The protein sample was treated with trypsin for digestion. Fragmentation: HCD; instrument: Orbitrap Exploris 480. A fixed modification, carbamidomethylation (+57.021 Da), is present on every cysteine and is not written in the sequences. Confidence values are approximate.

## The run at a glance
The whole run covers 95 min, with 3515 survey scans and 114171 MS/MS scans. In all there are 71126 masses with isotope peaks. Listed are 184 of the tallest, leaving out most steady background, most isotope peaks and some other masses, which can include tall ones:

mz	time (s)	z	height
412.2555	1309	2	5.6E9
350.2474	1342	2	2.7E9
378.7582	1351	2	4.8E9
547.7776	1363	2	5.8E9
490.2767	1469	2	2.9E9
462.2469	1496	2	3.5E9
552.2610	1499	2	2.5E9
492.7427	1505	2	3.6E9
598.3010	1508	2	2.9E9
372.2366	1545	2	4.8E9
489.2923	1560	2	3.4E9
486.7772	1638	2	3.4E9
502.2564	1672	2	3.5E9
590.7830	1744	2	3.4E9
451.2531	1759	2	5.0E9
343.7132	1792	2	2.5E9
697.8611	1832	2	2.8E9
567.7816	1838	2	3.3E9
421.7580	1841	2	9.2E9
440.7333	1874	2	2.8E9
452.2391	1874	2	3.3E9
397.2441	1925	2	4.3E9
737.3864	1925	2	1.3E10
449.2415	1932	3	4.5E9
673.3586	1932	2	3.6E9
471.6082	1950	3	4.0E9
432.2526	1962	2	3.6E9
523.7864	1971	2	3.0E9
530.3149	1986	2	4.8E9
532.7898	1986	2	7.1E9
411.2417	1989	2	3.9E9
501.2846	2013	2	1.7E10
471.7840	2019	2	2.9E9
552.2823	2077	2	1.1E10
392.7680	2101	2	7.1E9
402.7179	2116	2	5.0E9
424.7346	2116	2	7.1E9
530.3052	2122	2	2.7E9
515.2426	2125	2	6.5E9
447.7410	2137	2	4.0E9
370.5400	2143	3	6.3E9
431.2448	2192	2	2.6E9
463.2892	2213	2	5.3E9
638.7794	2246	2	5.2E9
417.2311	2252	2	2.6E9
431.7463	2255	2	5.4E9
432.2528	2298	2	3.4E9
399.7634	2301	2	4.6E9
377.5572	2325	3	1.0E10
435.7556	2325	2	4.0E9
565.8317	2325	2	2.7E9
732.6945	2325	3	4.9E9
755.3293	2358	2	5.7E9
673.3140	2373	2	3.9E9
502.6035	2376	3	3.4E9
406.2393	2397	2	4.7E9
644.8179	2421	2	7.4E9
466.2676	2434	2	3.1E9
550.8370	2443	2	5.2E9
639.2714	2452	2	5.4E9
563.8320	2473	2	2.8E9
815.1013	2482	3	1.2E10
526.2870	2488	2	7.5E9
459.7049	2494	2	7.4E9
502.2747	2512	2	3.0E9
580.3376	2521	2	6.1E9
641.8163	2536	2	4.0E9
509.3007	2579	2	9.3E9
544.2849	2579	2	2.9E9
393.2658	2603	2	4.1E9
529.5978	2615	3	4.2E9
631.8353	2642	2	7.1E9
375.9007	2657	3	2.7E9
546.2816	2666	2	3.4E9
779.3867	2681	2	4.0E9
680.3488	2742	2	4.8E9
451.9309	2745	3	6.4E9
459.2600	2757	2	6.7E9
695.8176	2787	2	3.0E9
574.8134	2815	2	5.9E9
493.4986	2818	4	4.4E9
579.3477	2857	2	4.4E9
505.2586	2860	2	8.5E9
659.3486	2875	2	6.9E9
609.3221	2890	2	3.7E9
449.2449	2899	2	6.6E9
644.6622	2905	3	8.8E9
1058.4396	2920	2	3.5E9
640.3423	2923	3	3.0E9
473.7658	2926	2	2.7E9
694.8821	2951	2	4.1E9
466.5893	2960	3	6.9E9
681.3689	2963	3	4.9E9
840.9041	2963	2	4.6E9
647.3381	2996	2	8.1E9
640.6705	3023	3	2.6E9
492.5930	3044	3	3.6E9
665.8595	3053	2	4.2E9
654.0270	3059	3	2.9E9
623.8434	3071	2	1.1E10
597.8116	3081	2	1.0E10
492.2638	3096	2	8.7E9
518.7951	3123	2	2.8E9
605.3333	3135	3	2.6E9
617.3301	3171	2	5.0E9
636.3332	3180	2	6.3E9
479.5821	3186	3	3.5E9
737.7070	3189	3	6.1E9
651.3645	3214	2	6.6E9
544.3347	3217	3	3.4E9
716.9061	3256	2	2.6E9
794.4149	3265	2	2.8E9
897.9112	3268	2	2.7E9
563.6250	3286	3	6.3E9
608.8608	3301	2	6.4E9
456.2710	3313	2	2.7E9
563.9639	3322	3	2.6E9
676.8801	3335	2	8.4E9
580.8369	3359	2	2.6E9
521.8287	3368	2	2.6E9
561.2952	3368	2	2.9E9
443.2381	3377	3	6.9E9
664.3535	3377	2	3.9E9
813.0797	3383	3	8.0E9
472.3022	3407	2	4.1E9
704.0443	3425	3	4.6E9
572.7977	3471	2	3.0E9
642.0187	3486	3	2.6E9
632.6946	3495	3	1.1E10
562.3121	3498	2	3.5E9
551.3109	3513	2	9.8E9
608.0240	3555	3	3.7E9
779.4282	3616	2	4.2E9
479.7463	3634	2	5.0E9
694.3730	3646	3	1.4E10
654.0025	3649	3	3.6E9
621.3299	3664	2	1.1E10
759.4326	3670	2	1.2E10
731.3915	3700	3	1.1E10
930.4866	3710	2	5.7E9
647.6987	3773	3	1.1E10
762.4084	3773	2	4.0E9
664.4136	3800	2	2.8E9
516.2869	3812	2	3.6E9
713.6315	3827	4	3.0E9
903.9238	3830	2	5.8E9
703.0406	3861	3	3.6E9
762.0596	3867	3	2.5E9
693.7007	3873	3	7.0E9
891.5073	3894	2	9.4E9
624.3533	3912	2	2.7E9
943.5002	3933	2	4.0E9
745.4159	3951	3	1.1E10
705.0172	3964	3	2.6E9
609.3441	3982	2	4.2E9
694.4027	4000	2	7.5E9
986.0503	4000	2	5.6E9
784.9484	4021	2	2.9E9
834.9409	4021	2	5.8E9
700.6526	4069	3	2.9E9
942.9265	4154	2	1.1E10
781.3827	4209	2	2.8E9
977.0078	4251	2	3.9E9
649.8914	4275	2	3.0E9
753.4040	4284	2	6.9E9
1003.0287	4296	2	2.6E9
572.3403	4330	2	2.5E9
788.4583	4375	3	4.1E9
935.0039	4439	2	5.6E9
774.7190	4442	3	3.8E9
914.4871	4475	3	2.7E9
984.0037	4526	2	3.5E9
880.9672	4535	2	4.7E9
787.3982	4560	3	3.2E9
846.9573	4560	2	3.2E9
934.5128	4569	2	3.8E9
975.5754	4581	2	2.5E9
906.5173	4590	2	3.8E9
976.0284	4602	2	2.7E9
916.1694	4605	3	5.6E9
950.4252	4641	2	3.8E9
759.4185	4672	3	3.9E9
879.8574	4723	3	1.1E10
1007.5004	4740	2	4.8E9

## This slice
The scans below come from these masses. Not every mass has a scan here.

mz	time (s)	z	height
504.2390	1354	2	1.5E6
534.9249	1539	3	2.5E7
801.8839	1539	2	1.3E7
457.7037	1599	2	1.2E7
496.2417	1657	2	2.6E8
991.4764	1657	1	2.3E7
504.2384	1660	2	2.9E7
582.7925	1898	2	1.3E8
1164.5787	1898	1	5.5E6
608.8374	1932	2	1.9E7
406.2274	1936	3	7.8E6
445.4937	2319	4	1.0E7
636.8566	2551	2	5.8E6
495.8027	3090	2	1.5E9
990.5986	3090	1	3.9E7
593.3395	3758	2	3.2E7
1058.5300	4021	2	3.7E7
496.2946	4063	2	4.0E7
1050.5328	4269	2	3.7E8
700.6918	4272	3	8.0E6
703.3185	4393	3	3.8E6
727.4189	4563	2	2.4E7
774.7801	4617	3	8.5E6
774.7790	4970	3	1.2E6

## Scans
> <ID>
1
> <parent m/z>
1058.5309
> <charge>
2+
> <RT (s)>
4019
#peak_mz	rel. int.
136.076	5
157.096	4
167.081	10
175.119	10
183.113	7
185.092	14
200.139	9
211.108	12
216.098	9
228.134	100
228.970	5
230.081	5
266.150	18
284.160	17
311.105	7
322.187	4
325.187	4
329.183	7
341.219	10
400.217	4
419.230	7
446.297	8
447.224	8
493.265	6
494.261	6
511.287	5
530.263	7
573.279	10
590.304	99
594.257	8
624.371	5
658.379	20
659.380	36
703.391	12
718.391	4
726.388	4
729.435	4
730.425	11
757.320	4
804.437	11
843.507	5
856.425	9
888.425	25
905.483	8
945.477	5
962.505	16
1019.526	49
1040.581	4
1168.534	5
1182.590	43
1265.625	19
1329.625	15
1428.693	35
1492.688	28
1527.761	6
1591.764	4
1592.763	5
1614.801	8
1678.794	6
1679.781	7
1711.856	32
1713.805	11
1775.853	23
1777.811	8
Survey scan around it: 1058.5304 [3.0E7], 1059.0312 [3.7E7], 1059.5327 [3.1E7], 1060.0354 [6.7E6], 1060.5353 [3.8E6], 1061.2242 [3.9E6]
Ion assignments: 136.08 [imm Y], 157.10 [internal-PS-CO], 167.08 [internal-PS-H2O], 175.12 [y1], 185.09 [internal-PS], 200.14 [a2], 211.11 [b2-NH3], 216.10 [internal-GGT], 228.13 [b2], 266.15 [internal-PSV-H2O], 284.16 [internal-PSV], 311.11 [internal-YM[+15.9949]], 322.19 [y2], 325.19 [internal-NIP], 341.22 [b3], 447.22 [internal-PSVY], 573.28 [y5-NH3], 590.30 [y5], 594.26 [internal-PSVYM[+15.9949]], 624.37 [b6], 703.39 [y6], 757.32 [internal-PSVYM[+15.9949]Y], 804.44 [y7], 856.43 [y16-CH4SO++], 888.43 [y16++], 905.48 [y8], 945.48 [y9-NH3], 962.51 [y9], 1019.53 [y10], 1182.59 [y11], 1265.63 [y12-CH4SO], 1329.63 [y12], 1428.69 [y13-CH4SO], 1492.69 [y13], 1527.76 [y14-CH4SO], 1591.76 [y14], 1592.76 [y14 M+1], 1614.80 [y15-CH4SO], 1678.79 [y15], 1775.85 [y16]
Candidate: LNIPSVYM[+15.9949]YGGTTLPGNFR, near certain

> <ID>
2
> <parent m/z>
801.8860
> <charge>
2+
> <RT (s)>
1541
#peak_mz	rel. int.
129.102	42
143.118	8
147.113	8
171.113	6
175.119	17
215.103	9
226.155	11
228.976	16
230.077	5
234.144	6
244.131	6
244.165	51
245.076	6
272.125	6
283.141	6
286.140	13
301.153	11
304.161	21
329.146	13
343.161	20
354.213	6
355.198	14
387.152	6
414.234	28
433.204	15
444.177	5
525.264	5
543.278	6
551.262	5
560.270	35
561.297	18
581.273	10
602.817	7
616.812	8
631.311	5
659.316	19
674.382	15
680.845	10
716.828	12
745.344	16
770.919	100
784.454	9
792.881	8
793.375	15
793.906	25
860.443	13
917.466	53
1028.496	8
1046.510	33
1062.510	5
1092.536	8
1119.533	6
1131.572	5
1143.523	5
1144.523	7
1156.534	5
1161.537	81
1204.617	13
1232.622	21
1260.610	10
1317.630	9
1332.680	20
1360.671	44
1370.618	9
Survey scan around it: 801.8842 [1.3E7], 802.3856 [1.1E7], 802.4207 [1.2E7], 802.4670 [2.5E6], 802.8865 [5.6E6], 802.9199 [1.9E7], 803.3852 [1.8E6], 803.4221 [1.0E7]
Ion assignments: 143.12 [a2], 171.11 [b2], 175.12 [y1], 215.10 [internal-VD], 230.08 [internal-GDG], 245.08 [internal-DE], 272.13 [internal-DGV], 286.14 [b3], 304.16 [y2], 329.15 [internal-GDGV], 343.16 [b4], 387.15 [internal-DGVD], 433.20 [y3], 561.30 [y4], 581.27 [y10++], 659.32 [y12++], 674.38 [y5], 716.83 [y13++], 745.34 [y14++], 792.88 [precursor-H2O++], 793.38 [precursor-NH3++], 860.44 [y7], 917.47 [y8], 1028.50 [y9-H2O], 1046.51 [y9], 1143.52 [y10-H2O], 1144.52 [y10-NH3], 1161.54 [y10], 1260.61 [y11], 1317.63 [y12]
Candidate: LGDGVDEGGEIKEER, near certain
Probably mixed in: RAFHSSFTQGLQPK (2+), giving 147.11 [y1], 244.17 [y2], 1062.51 [b9], 1119.53 [b10], 1232.62 [b11], 1360.67 [b12]

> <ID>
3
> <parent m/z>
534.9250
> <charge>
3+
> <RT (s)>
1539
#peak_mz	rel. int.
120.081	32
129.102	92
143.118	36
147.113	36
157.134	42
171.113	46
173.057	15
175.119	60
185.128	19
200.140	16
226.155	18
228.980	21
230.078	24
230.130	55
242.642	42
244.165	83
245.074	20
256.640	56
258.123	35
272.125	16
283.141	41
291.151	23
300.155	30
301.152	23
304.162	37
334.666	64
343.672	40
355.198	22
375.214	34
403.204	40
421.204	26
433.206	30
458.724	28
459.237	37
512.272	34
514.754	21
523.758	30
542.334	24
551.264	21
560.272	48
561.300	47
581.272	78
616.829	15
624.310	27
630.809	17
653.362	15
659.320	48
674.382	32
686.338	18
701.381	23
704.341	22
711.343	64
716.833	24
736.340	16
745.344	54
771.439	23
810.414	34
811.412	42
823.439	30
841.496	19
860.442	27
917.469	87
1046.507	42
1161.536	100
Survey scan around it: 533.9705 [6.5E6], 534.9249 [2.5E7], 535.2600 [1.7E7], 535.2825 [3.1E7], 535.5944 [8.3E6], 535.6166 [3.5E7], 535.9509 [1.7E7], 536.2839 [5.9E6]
The same neutral mass as scan 2, in a different charge state and at about the same time. Recurring here: scan 2's y7, y8, y9, y10, y10++, y12++, y13++ and y14++.
Ion assignments: 143.12 [a2], 171.11 [b2], 175.12 [y1], 230.08 [internal-GDG], 272.13 [internal-DGV], 300.16 [internal-GEI], 304.16 [y2], 433.21 [y3], 459.24 [y8++], 514.75 [y9-H2O++], 523.76 [y9++], 561.30 [y4], 581.27 [y10++], 630.81 [y11++], 659.32 [y12++], 674.38 [y5], 716.83 [y13++], 736.34 [y14-H2O++], 745.34 [y14++], 860.44 [y7], 917.47 [y8], 1046.51 [y9], 1161.54 [y10]
Candidate: LGDGVDEGGEIKEER, near certain

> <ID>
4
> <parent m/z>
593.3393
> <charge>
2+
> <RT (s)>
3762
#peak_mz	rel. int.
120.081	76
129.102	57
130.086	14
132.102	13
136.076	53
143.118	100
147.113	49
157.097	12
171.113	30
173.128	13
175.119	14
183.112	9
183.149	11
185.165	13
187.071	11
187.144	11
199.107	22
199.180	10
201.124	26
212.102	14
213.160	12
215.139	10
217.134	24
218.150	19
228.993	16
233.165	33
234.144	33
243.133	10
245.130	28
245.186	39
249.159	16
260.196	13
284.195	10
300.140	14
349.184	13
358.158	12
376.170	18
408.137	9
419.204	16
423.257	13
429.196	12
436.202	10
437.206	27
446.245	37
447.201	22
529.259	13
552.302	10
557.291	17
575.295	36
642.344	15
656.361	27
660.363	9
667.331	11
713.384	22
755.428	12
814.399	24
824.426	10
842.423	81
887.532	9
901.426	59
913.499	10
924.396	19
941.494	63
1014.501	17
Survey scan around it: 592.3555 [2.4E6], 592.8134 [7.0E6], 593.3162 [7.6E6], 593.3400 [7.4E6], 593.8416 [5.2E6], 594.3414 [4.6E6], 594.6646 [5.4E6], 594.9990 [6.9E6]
Ion assignments: 132.10 [y1], 187.07 [b2], 245.19 [y2], 529.26 [b5], 642.34 [b6], 713.38 [b7], 842.42 [b8], 913.50 [a9], 941.49 [b9]
Candidate: GEVKDLAEVIL, near certain

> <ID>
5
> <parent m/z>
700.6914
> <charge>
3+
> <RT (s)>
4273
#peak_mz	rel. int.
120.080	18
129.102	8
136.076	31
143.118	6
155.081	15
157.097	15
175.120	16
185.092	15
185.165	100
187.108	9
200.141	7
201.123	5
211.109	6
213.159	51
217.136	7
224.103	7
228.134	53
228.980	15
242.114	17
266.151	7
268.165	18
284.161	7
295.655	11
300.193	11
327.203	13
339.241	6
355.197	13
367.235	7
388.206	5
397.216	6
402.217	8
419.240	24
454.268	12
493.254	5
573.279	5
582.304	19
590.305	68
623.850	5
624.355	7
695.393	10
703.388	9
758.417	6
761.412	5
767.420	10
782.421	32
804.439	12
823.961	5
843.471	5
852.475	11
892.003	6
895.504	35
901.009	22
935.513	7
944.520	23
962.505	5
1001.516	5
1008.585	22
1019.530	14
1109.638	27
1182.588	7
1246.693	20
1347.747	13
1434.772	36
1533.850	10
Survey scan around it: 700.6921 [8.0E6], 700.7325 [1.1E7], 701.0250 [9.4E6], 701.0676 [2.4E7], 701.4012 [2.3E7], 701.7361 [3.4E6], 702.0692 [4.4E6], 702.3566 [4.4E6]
Compared with scan 1, the neutral mass is about 15.99 Da lighter. Shared peaks include that scan's b2, y1, y5, y6, y7, y9, y10 and y11.
Ion assignments: 120.08 [imm F], 136.08 [imm Y], 175.12 [y1], 200.14 [a2], 211.11 [b2-NH3], 228.13 [b2], 266.15 [internal-PSV-H2O], 268.17 [internal-LPG], 284.16 [internal-PSV], 295.66 [y5++], 493.25 [y4], 573.28 [y5-NH3], 590.31 [y5], 703.39 [y6], 804.44 [y7], 962.51 [y9], 1001.52 [y10-H2O], 1019.53 [y10], 1182.59 [y11]
Candidate: LNIPSVYMYGGTTLPGNFR, near certain

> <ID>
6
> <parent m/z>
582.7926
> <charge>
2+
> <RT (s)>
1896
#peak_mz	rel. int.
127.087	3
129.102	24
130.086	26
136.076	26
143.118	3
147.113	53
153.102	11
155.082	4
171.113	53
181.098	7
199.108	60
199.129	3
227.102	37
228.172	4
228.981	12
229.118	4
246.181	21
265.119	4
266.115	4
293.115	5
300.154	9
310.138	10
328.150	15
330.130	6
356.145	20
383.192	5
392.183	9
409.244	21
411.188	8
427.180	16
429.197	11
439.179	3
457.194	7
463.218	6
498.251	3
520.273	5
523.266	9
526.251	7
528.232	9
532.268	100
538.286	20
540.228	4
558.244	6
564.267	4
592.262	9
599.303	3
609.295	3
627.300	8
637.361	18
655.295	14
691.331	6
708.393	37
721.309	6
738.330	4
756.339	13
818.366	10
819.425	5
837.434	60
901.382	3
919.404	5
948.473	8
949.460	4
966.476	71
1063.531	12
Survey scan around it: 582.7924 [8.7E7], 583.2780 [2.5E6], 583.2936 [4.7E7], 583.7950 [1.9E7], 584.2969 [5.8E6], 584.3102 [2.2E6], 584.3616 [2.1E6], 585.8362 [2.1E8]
Ion assignments: 129.10 [y1-H2O], 130.09 [y1-NH3], 136.08 [imm Y], 147.11 [y1], 171.11 [a2], 181.10 [b2-H2O], 199.11 [b2], 227.10 [internal-PE], 228.17 [y2-H2O], 229.12 [internal-VE], 246.18 [y2], 265.12 [internal-EY-CO], 293.12 [internal-EY], 300.15 [a3], 310.14 [b3-H2O], 328.15 [b3], 330.13 [internal-EEA], 356.15 [internal-PEE], 392.18 [internal-VEY], 409.24 [y3], 427.18 [internal-PEEA], 429.20 [a4], 439.18 [b4-H2O], 457.19 [b4], 463.22 [internal-AVEY], 520.27 [y4-H2O], 523.27 [y9-H2O++], 526.25 [internal-PEEAV], 528.23 [b5], 532.27 [y9++], 538.29 [y4], 599.30 [a6], 627.30 [b6], 637.36 [y5], 655.30 [internal-PEEAVE], 708.39 [y6], 738.33 [b7-H2O], 756.34 [b7], 819.43 [y7-H2O], 837.43 [y7], 919.40 [b8], 948.47 [y8-H2O], 966.48 [y8], 1063.53 [y9]
Candidate: TPEEAVEYVK, near certain

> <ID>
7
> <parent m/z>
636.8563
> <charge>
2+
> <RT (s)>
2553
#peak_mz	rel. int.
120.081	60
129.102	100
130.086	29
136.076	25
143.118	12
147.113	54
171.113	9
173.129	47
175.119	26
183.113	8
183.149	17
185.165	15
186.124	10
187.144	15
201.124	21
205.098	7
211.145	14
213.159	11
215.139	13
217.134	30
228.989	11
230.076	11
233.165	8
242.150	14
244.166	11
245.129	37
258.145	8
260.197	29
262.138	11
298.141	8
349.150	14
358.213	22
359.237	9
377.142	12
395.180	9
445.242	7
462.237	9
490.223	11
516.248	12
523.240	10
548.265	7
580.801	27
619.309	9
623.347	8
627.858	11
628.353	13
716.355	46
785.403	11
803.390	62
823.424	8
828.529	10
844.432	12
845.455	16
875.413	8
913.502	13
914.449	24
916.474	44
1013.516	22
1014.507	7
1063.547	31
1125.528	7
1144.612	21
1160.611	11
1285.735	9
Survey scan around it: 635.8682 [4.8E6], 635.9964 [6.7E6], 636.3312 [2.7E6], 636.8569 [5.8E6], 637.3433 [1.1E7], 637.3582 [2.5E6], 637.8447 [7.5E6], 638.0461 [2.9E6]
Ion assignments: none
Candidate: not identified

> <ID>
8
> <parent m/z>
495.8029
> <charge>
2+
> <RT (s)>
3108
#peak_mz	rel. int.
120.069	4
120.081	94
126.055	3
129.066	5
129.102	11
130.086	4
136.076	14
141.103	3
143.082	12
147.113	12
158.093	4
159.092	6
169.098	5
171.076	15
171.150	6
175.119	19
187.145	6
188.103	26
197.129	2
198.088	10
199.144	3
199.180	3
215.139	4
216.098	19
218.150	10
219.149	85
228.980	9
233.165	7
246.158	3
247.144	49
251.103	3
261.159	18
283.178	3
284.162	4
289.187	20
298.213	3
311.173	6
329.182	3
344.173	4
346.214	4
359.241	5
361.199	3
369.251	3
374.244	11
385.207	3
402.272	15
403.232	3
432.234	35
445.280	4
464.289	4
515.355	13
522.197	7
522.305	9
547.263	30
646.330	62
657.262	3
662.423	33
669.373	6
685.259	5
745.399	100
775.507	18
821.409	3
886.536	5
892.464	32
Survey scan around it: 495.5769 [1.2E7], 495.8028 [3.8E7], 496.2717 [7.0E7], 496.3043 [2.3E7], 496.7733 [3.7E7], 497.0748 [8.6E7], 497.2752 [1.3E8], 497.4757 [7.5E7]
Ion assignments: 120.08 [imm F], 129.10 [y1-H2O], 130.09 [y1-NH3], 147.11 [y1], 188.10 [a2], 198.09 [b2-H2O], 216.10 [b2], 218.15 [y2], 289.19 [y3], 298.21 [internal-LIA], 311.17 [b3-H2O], 329.18 [b3], 369.25 [internal-LIAA], 374.24 [internal-LFL], 402.27 [y4], 515.36 [y5], 662.42 [y6], 775.51 [y7]
Candidate: NTLFLIAAK, near certain
Probably mixed in: VFVVDAWR (2+), giving 175.12 [y1], 247.14 [b2], 346.21 [b3], 361.20 [y2], 432.23 [y3], 445.28 [b4], 547.26 [y4], 646.33 [y5], 745.40 [y6], 892.46 [y7]

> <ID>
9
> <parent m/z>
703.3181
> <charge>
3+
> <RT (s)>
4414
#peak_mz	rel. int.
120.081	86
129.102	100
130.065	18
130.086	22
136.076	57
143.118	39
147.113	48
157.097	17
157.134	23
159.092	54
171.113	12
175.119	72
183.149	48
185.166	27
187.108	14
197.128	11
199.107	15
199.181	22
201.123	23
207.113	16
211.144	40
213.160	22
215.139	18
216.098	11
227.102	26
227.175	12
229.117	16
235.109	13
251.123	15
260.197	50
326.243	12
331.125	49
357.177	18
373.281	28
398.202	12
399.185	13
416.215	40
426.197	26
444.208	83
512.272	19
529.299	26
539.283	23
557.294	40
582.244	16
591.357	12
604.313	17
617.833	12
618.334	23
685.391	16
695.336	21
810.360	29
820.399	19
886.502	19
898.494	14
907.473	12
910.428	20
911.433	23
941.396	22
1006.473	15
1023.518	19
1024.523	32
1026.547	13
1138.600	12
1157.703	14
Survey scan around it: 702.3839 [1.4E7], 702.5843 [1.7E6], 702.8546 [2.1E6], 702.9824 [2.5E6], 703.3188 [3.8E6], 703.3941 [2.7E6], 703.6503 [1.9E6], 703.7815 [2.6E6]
Ion assignments: 129.10 [a2], 136.08 [imm Y], 157.10 [b2], 175.12 [y1], 582.24 [y4], 695.34 [y5], 810.36 [y6], 941.40 [y7]
Candidate: GVDKDLYDM[+15.9949]IMDIYEDR picked at isotope +1, likely

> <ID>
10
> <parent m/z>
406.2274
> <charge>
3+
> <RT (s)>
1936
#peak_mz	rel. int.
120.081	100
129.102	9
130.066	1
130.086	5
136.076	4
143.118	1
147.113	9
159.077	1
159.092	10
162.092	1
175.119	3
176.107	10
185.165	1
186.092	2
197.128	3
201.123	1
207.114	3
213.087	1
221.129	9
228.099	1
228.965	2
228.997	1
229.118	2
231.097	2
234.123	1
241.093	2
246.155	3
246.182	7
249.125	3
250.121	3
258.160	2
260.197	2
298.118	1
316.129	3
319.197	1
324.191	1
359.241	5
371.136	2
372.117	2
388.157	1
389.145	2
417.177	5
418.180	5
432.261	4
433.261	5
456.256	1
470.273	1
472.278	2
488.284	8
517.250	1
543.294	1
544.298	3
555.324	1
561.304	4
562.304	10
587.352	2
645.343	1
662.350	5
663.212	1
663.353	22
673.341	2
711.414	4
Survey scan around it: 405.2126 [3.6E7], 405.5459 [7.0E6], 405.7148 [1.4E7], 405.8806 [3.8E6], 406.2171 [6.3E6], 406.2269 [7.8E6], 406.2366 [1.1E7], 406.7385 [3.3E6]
Ion assignments: 129.10 [y1-H2O], 130.09 [y1-NH3], 147.11 [y1], 159.09 [imm W], 260.20 [y2], 543.29 [y4-H2O], 555.32 [b5], 561.30 [y4], 662.35 [y5]
Candidate: RTSPITDWLK, likely

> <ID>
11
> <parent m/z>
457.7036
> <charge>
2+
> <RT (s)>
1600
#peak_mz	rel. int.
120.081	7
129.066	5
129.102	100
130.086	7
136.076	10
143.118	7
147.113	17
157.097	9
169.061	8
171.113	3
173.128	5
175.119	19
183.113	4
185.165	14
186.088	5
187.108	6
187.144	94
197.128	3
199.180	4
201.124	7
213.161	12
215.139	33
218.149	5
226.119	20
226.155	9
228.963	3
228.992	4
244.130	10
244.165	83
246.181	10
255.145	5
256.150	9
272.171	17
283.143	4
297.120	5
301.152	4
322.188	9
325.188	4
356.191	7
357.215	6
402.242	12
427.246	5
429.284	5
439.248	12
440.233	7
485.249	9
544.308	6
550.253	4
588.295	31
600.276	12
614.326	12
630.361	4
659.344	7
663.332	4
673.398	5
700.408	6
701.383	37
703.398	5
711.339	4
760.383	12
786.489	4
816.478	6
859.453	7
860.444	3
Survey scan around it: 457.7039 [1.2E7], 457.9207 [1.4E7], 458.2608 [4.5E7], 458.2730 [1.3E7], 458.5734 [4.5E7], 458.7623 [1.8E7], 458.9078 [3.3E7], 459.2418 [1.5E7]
Ion assignments: 120.08 [imm F], 136.08 [imm Y], 169.06 [b2-H2O], 175.12 [y1], 297.12 [b3-H2O], 322.19 [y2], 485.25 [y3], 600.28 [y4]
Candidate: EGQDYFR, very likely

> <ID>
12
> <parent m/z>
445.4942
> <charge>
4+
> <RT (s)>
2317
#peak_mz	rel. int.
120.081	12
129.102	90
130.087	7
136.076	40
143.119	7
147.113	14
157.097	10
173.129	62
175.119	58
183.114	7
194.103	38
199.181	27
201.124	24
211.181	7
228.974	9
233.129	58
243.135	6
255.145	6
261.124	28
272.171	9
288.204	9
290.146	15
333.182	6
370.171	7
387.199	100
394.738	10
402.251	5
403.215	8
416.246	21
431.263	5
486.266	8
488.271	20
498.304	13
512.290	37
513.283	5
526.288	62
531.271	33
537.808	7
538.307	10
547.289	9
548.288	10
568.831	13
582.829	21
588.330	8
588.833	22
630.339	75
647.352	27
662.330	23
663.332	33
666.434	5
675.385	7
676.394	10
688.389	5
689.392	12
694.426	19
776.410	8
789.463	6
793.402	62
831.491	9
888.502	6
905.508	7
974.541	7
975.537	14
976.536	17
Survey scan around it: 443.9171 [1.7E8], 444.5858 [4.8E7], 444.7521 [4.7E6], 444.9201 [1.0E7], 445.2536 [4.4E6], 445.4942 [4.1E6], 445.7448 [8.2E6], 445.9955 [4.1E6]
Ion assignments: 136.08 [imm Y], 175.12 [y1], 194.10 [y3++], 199.18 [a2], 290.15 [y2], 370.17 [y3-NH3], 387.20 [y3], 416.25 [b7++], 486.27 [y4], 498.30 [b4], 526.29 [b9++], 582.83 [b10++], 647.35 [b11++], 666.43 [a6], 694.43 [b6], 831.49 [b7], 888.50 [b8]
Candidate: LIRDPVHGYIEVPDR, near certain

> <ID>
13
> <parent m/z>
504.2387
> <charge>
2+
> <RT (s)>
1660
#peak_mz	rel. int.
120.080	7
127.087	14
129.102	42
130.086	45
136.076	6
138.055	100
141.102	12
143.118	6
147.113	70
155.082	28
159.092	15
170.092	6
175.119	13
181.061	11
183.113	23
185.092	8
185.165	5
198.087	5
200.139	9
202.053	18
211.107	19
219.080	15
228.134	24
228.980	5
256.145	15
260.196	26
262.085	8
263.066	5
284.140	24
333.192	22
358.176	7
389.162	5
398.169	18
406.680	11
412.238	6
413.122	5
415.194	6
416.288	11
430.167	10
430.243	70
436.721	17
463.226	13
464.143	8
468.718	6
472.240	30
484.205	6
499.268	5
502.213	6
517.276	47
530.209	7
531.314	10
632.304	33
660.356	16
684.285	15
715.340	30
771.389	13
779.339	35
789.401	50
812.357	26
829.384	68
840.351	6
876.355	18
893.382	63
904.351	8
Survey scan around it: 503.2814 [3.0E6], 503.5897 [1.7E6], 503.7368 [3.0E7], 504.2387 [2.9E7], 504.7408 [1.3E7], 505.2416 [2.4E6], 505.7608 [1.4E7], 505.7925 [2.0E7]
Ion assignments: 129.10 [y1-H2O], 130.09 [y1-NH3], 147.11 [y1], 155.08 [b2-CH4SO], 219.08 [b2], 260.20 [y2], 416.29 [y4], 436.72 [y8-CH4SO++], 468.72 [y8++], 472.24 [precursor-CH4SO++], 531.31 [y5], 660.36 [y6], 684.29 [b7-CH4SO], 771.39 [y7-H2O], 789.40 [y7]
Candidate: AM[+15.9949]EEDGVLK, near certain

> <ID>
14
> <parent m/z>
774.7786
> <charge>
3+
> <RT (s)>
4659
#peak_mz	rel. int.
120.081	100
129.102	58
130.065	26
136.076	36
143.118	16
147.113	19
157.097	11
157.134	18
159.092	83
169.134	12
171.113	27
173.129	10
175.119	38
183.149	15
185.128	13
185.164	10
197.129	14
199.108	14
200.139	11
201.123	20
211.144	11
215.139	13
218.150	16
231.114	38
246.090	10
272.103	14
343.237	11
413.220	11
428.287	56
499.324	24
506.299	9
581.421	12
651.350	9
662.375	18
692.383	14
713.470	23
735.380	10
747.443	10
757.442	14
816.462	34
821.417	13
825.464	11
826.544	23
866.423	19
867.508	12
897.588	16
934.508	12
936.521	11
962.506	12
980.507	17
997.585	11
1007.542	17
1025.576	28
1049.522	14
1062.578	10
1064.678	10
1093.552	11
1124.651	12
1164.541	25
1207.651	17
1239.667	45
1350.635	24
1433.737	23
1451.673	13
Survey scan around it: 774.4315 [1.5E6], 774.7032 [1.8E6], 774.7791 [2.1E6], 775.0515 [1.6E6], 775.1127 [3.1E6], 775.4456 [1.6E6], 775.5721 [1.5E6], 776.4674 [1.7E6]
Ion assignments: 120.08 [b2-NH3++], 129.10 [y1-H2O], 147.11 [y1], 159.09 [imm W], 200.14 [y2-H2O], 201.12 [y2-NH3], 218.15 [y2], 428.29 [y4], 499.32 [y5], 581.42 [b5], 826.54 [y8], 867.51 [b9], 897.59 [y9], 936.52 [b10-H2O], 997.59 [a11], 1025.58 [b11], 1124.65 [b12], 1239.67 [b13]
Candidate: RVLIVGGGDSAVDWALTLAPIAK, near certain

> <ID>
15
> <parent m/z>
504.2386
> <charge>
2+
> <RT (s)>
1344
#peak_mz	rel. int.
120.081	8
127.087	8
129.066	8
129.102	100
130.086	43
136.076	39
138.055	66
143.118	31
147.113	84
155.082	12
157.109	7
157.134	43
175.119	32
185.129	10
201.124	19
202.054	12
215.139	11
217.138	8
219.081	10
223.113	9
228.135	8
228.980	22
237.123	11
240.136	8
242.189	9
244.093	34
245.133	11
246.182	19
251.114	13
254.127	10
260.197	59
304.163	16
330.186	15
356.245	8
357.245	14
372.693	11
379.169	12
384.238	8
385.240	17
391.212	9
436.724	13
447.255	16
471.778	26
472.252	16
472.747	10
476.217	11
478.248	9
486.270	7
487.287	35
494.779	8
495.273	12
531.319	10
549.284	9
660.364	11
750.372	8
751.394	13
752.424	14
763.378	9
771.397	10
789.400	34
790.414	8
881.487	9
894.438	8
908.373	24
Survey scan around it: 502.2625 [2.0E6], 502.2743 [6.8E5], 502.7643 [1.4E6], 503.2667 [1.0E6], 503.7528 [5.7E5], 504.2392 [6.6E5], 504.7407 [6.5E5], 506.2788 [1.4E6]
The same precursor as scan 13, but 5 min earlier. Recurring here: that scan's b2, y1, y2, y5, y6 and y7.
Ion assignments: 129.10 [y1-H2O], 130.09 [y1-NH3], 147.11 [y1], 155.08 [b2-CH4SO], 219.08 [b2], 242.19 [y2-H2O], 260.20 [y2], 531.32 [y5], 660.36 [y6], 771.40 [y7-H2O], 789.40 [y7]
Candidate: AM[+15.9949]EEDGVLK, near certain

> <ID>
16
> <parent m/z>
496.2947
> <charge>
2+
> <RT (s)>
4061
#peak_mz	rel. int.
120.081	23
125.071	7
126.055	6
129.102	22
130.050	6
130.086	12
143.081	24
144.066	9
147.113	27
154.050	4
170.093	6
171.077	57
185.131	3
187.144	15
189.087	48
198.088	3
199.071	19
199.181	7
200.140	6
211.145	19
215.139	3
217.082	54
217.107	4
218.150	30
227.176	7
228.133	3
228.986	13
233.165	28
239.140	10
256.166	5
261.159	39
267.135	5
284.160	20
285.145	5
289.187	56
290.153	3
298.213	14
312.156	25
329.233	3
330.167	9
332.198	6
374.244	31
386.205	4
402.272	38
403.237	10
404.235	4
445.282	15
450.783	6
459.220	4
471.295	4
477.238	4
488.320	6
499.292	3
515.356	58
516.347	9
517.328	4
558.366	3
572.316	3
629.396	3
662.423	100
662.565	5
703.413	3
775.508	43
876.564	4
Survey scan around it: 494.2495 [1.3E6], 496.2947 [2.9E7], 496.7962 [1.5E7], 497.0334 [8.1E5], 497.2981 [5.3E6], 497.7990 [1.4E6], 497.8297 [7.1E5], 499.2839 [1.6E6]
Compared with scan 8, this peptide measures about 0.98 Da heavier. The peaks in common include scan 8's y1, y2, y3, y4, y5, y6 and y7. Shifted by that mass: scan 8's b2 to 217.08, b3 to 330.17.
Ion assignments: 120.08 [imm F], 129.10 [y1-H2O], 130.09 [y1-NH3], 143.08 [internal-AA], 147.11 [y1], 185.13 [internal-IA], 187.14 [internal-TL-CO], 189.09 [a2], 199.07 [b2-H2O], 199.18 [internal-LI-CO], 200.14 [y2-H2O], 215.14 [internal-TL], 217.08 [b2], 218.15 [y2], 227.18 [internal-LI], 233.17 [internal-LF-CO], 256.17 [internal-IAA], 261.16 [internal-LF], 289.19 [y3], 298.21 [internal-LIA], 312.16 [b3-H2O], 330.17 [b3], 374.24 [internal-LFL], 402.27 [y4], 445.28 [internal-FLIA], 459.22 [b4-H2O], 477.24 [b4], 515.36 [y5], 662.42 [y6], 775.51 [y7], 876.56 [y8]
Candidate: N[+0.9840]TLFLIAAK, near certain

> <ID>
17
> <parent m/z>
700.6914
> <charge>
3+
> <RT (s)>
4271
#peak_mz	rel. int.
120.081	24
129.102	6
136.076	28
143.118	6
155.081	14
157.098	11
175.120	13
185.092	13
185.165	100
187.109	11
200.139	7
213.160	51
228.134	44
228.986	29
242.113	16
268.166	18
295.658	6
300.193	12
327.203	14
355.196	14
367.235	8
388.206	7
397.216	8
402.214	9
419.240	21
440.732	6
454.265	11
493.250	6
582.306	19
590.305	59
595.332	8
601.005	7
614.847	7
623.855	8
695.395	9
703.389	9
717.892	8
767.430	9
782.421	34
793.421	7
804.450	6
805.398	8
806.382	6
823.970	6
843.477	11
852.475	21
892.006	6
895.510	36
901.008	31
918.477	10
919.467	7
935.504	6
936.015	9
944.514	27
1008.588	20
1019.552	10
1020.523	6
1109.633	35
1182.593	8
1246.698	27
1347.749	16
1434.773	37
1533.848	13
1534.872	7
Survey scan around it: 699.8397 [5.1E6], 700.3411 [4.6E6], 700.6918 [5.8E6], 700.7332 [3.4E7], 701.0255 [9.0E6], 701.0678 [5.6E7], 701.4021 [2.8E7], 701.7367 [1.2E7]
The same precursor as scan 5 and at about the same time. Recurring here: scan 5's b2, y1, y4, y5, y5++, y6 and y11.
Ion assignments: 120.08 [imm F], 136.08 [imm Y], 175.12 [y1], 200.14 [a2], 228.13 [b2], 268.17 [internal-LPG], 295.66 [y5++], 493.25 [y4], 590.31 [y5], 703.39 [y6], 918.48 [b8], 1182.59 [y11]
Candidate: LNIPSVYMYGGTTLPGNFR, very likely

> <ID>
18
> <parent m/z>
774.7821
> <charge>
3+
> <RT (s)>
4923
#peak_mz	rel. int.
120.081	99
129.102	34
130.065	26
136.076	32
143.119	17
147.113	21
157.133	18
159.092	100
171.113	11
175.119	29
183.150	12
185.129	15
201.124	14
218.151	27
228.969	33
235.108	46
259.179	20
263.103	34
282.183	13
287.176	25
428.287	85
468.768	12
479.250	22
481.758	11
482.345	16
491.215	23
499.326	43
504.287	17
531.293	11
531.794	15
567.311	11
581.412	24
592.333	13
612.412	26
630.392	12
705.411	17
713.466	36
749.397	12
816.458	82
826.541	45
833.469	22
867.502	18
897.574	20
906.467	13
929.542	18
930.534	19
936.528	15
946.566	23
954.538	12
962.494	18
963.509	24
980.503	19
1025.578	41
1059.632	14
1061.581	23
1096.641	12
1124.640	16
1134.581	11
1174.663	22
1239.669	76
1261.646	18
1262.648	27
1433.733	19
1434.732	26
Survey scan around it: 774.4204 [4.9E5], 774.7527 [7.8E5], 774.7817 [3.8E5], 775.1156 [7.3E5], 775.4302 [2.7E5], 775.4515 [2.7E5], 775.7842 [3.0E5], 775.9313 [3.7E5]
Same precursor as scan 14, but 4 min later. Shared peaks include scan 14's b12, b13, y1, y2, y4, y5, y8 and y9.
Ion assignments: 120.08 [b2-NH3++], 129.10 [y1-H2O], 143.12 [internal-AV-CO], 147.11 [y1], 157.13 [internal-AL-CO], 159.09 [imm W], 171.11 [internal-AV], 185.13 [internal-AL], 201.12 [y2-NH3], 218.15 [y2], 282.18 [internal-LAP], 428.29 [y4], 468.77 [b10-H2O++], 482.35 [b4], 499.33 [y5], 504.29 [b11-H2O++], 581.41 [b5], 612.41 [y6], 713.47 [y7], 826.54 [y8], 867.50 [b9], 897.57 [y9], 936.53 [b10-H2O], 954.54 [b10], 1025.58 [b11], 1124.64 [b12], 1239.67 [b13]
Candidate: RVLIVGGGDSAVDWALTLAPIAK, very likely

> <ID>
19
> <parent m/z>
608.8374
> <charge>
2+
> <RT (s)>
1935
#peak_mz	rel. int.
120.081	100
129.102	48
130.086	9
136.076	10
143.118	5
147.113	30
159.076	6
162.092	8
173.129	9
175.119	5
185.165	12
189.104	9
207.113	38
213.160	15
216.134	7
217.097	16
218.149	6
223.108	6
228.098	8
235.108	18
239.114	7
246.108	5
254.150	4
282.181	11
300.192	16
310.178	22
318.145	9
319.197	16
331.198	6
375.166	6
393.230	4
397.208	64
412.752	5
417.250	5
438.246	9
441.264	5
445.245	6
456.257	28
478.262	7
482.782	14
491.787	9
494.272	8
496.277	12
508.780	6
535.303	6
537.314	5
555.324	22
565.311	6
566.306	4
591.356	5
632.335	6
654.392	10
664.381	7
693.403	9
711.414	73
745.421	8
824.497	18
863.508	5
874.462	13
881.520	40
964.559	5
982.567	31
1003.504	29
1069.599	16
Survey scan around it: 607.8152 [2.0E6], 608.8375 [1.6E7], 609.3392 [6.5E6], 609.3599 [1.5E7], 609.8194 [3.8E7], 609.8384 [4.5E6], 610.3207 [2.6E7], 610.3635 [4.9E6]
Ion assignments: 120.08 [imm F], 129.10 [y1-H2O], 130.09 [y1-NH3], 147.11 [y1], 159.08 [internal-TG], 207.11 [a2], 217.10 [b2-H2O], 218.15 [y2], 228.10 [internal-STG-H2O], 235.11 [b2], 239.11 [internal-HT], 246.11 [internal-STG], 318.15 [b3-H2O], 319.20 [y3], 375.17 [b4-H2O], 412.75 [y8++], 438.25 [y4-H2O], 441.26 [y9++], 456.26 [y4], 482.78 [y10-H2O++], 491.79 [y10++], 535.30 [y11++], 537.31 [y5-H2O], 555.32 [y5], 654.39 [y6], 693.40 [y7-H2O], 711.41 [y7], 824.50 [y8], 863.51 [y9-H2O], 881.52 [y9], 964.56 [y10-H2O], 982.57 [y10], 1069.60 [y11]
Candidate: FSTGLGVVHTAK, near certain

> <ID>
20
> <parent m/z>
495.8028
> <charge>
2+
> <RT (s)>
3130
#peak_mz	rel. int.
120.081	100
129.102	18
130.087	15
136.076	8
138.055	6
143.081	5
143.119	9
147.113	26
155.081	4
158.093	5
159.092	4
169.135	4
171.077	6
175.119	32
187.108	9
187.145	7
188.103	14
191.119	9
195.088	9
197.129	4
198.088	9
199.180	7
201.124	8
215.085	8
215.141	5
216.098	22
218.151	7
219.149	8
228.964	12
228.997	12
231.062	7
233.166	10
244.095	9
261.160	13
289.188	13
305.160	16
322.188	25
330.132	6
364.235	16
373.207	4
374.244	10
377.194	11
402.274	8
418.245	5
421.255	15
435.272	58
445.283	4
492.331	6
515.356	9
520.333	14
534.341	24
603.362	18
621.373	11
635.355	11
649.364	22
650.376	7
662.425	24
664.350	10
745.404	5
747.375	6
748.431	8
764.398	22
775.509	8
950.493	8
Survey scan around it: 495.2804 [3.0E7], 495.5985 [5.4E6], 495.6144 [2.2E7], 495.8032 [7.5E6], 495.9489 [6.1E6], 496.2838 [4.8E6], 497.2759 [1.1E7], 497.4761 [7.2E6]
Same precursor as scan 8 and at about the same time. Shared peaks include scan 8's b2, y1, y2, y3, y4, y5, y6 and y7.
Ion assignments: 120.08 [imm F], 129.10 [y1-H2O], 130.09 [y1-NH3], 147.11 [y1], 188.10 [a2], 198.09 [b2-H2O], 201.12 [y2-NH3], 216.10 [b2], 218.15 [y2], 289.19 [y3], 374.24 [internal-LFL], 402.27 [y4], 445.28 [internal-FLIA], 515.36 [y5], 662.43 [y6], 775.51 [y7]
Candidate: NTLFLIAAK, near certain
Probably mixed in: IIHGVTVDDVIFR (3+), giving 175.12 [y1], 322.19 [y2], 364.24 [b3], 421.26 [b4], 435.27 [y3], 534.34 [y4], 621.37 [b6], 649.36 [y5], 764.40 [y6], 950.49 [b9]

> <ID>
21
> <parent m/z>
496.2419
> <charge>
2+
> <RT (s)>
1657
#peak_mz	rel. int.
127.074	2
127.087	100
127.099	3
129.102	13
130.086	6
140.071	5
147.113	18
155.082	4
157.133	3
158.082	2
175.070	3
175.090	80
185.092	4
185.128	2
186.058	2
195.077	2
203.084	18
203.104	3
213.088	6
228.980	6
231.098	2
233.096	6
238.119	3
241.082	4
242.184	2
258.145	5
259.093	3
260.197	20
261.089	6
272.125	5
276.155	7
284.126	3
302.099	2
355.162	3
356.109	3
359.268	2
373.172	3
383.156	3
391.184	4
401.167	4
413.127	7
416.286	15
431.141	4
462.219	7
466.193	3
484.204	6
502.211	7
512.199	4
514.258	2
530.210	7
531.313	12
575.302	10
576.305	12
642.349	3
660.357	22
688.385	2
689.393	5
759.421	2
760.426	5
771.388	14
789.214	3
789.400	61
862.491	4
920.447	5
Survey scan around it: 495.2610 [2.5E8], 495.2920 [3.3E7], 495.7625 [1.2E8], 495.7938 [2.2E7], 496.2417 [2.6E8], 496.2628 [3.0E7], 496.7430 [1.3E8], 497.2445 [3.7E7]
Relative to scan 15, this peptide measures about 15.99 Da lighter. Shared peaks include that scan's y1, y2, y5, y6 and y7. Shifted by that mass: scan 15's b2 to 203.08.
Ion assignments: 129.10 [y1-H2O], 130.09 [y1-NH3], 147.11 [y1], 175.09 [a2], 203.08 [b2], 233.10 [internal-ME-CO], 241.08 [internal-EE-H2O], 242.18 [y2-H2O], 259.09 [internal-EE], 260.20 [y2], 261.09 [internal-ME], 272.13 [internal-DGV], 302.10 [internal-EDG], 359.27 [y3], 401.17 [internal-EDGV], 416.29 [y4], 431.14 [internal-EEDG], 531.31 [y5], 642.35 [y6-H2O], 660.36 [y6], 771.39 [y7-H2O], 789.40 [y7], 920.45 [y8]
Candidate: AMEEDGVLK, near certain
Probably mixed in: ETALLADEK (2+), giving 231.10 [b2], 276.16 [y2], 391.18 [y3], 462.22 [y4], 575.30 [y5], 688.39 [y6], 759.42 [y7]

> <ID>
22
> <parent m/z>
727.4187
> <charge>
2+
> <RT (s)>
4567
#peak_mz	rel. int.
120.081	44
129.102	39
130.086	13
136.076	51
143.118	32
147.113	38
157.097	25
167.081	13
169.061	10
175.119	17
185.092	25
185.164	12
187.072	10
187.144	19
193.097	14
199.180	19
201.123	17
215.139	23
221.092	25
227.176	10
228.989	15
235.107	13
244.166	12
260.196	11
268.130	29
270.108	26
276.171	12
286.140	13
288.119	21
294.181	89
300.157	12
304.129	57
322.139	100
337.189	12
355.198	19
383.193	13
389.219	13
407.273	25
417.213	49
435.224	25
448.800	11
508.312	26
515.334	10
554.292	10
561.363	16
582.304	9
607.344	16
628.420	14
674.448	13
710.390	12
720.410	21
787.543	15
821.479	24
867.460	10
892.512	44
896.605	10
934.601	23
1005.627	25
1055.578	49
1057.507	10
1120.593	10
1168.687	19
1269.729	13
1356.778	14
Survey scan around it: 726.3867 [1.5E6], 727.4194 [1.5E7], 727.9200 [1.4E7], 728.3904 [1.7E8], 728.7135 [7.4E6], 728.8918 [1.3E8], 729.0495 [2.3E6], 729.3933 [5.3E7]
Ion assignments: 120.08 [imm F], 129.10 [y1-H2O], 130.09 [y1-NH3], 136.08 [imm Y], 147.11 [y1], 157.10 [a2], 167.08 [b2-H2O], 185.09 [b2], 260.20 [y2], 268.13 [b3-H2O], 286.14 [b3], 561.36 [y5], 674.45 [y6], 787.54 [y7], 934.60 [y8], 1005.63 [y9], 1168.69 [y10], 1269.73 [y11], 1356.78 [y12]
Candidate: PSTYAFIISTLLK, near certain

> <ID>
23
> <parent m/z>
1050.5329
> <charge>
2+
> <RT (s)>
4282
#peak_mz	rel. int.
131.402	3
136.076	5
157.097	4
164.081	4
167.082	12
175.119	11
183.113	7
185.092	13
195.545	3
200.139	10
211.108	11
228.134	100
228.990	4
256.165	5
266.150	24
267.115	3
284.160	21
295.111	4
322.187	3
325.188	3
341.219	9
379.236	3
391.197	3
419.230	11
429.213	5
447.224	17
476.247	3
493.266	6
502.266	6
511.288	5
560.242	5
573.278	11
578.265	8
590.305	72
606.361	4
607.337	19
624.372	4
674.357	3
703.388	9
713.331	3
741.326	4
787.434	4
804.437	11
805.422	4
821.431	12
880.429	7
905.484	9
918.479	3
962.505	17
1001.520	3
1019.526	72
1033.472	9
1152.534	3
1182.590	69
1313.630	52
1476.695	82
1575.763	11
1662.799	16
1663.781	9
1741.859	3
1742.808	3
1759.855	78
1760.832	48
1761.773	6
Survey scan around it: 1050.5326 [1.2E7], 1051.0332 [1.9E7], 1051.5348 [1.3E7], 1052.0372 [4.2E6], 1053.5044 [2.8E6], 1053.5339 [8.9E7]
The same neutral mass as scan 5, in a different charge state and at about the same time. Recurring here: that scan's b2, y1, y5, y6, y7, y9, y10 and y11.
Ion assignments: 136.08 [imm Y], 157.10 [internal-PS-CO], 167.08 [internal-PS-H2O], 175.12 [y1], 185.09 [internal-PS], 200.14 [a2], 211.11 [b2-NH3], 228.13 [b2], 266.15 [internal-PSV-H2O], 267.12 [internal-YM-CO], 284.16 [internal-PSV], 295.11 [internal-YM], 322.19 [y2], 325.19 [internal-NIP], 341.22 [b3], 447.22 [internal-PSVY], 573.28 [y5-NH3], 578.27 [internal-PSVYM], 590.31 [y5], 606.36 [b6-H2O], 624.37 [b6], 703.39 [y6], 741.33 [internal-PSVYMY], 787.43 [b7], 804.44 [y7], 880.43 [y16++], 905.48 [y8], 918.48 [b8], 962.51 [y9], 1001.52 [y10-H2O], 1019.53 [y10], 1182.59 [y11], 1313.63 [y12], 1476.70 [y13], 1575.76 [y14], 1662.80 [y15], 1742.81 [y16-NH3], 1759.86 [y16]
Candidate: LNIPSVYMYGGTTLPGNFR, near certain

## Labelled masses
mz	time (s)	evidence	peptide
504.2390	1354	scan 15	AM[+15.9949]EEDGVLK
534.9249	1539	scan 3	LGDGVDEGGEIKEER
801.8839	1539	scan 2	LGDGVDEGGEIKEER
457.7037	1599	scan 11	EGQDYFR
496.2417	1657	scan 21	AMEEDGVLK
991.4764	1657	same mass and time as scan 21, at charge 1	AMEEDGVLK
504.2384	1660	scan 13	AM[+15.9949]EEDGVLK
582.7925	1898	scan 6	TPEEAVEYVK
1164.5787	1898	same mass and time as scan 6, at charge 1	TPEEAVEYVK
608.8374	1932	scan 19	FSTGLGVVHTAK
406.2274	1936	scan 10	RTSPITDWLK (uncertain)
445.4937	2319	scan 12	LIRDPVHGYIEVPDR
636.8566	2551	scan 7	unknown
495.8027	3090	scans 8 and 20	NTLFLIAAK
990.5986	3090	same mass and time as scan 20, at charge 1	NTLFLIAAK
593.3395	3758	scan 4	GEVKDLAEVIL
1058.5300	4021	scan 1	LNIPSVYM[+15.9949]YGGTTLPGNFR
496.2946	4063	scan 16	N[+0.9840]TLFLIAAK
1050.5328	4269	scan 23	LNIPSVYMYGGTTLPGNFR
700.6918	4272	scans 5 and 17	LNIPSVYMYGGTTLPGNFR
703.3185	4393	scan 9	GVDKDLYDM[+15.9949]IMDIYEDR picked at isotope +1 (uncertain)
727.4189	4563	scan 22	PSTYAFIISTLLK
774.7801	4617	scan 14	RVLIVGGGDSAVDWALTLAPIAK
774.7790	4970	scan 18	RVLIVGGGDSAVDWALTLAPIAK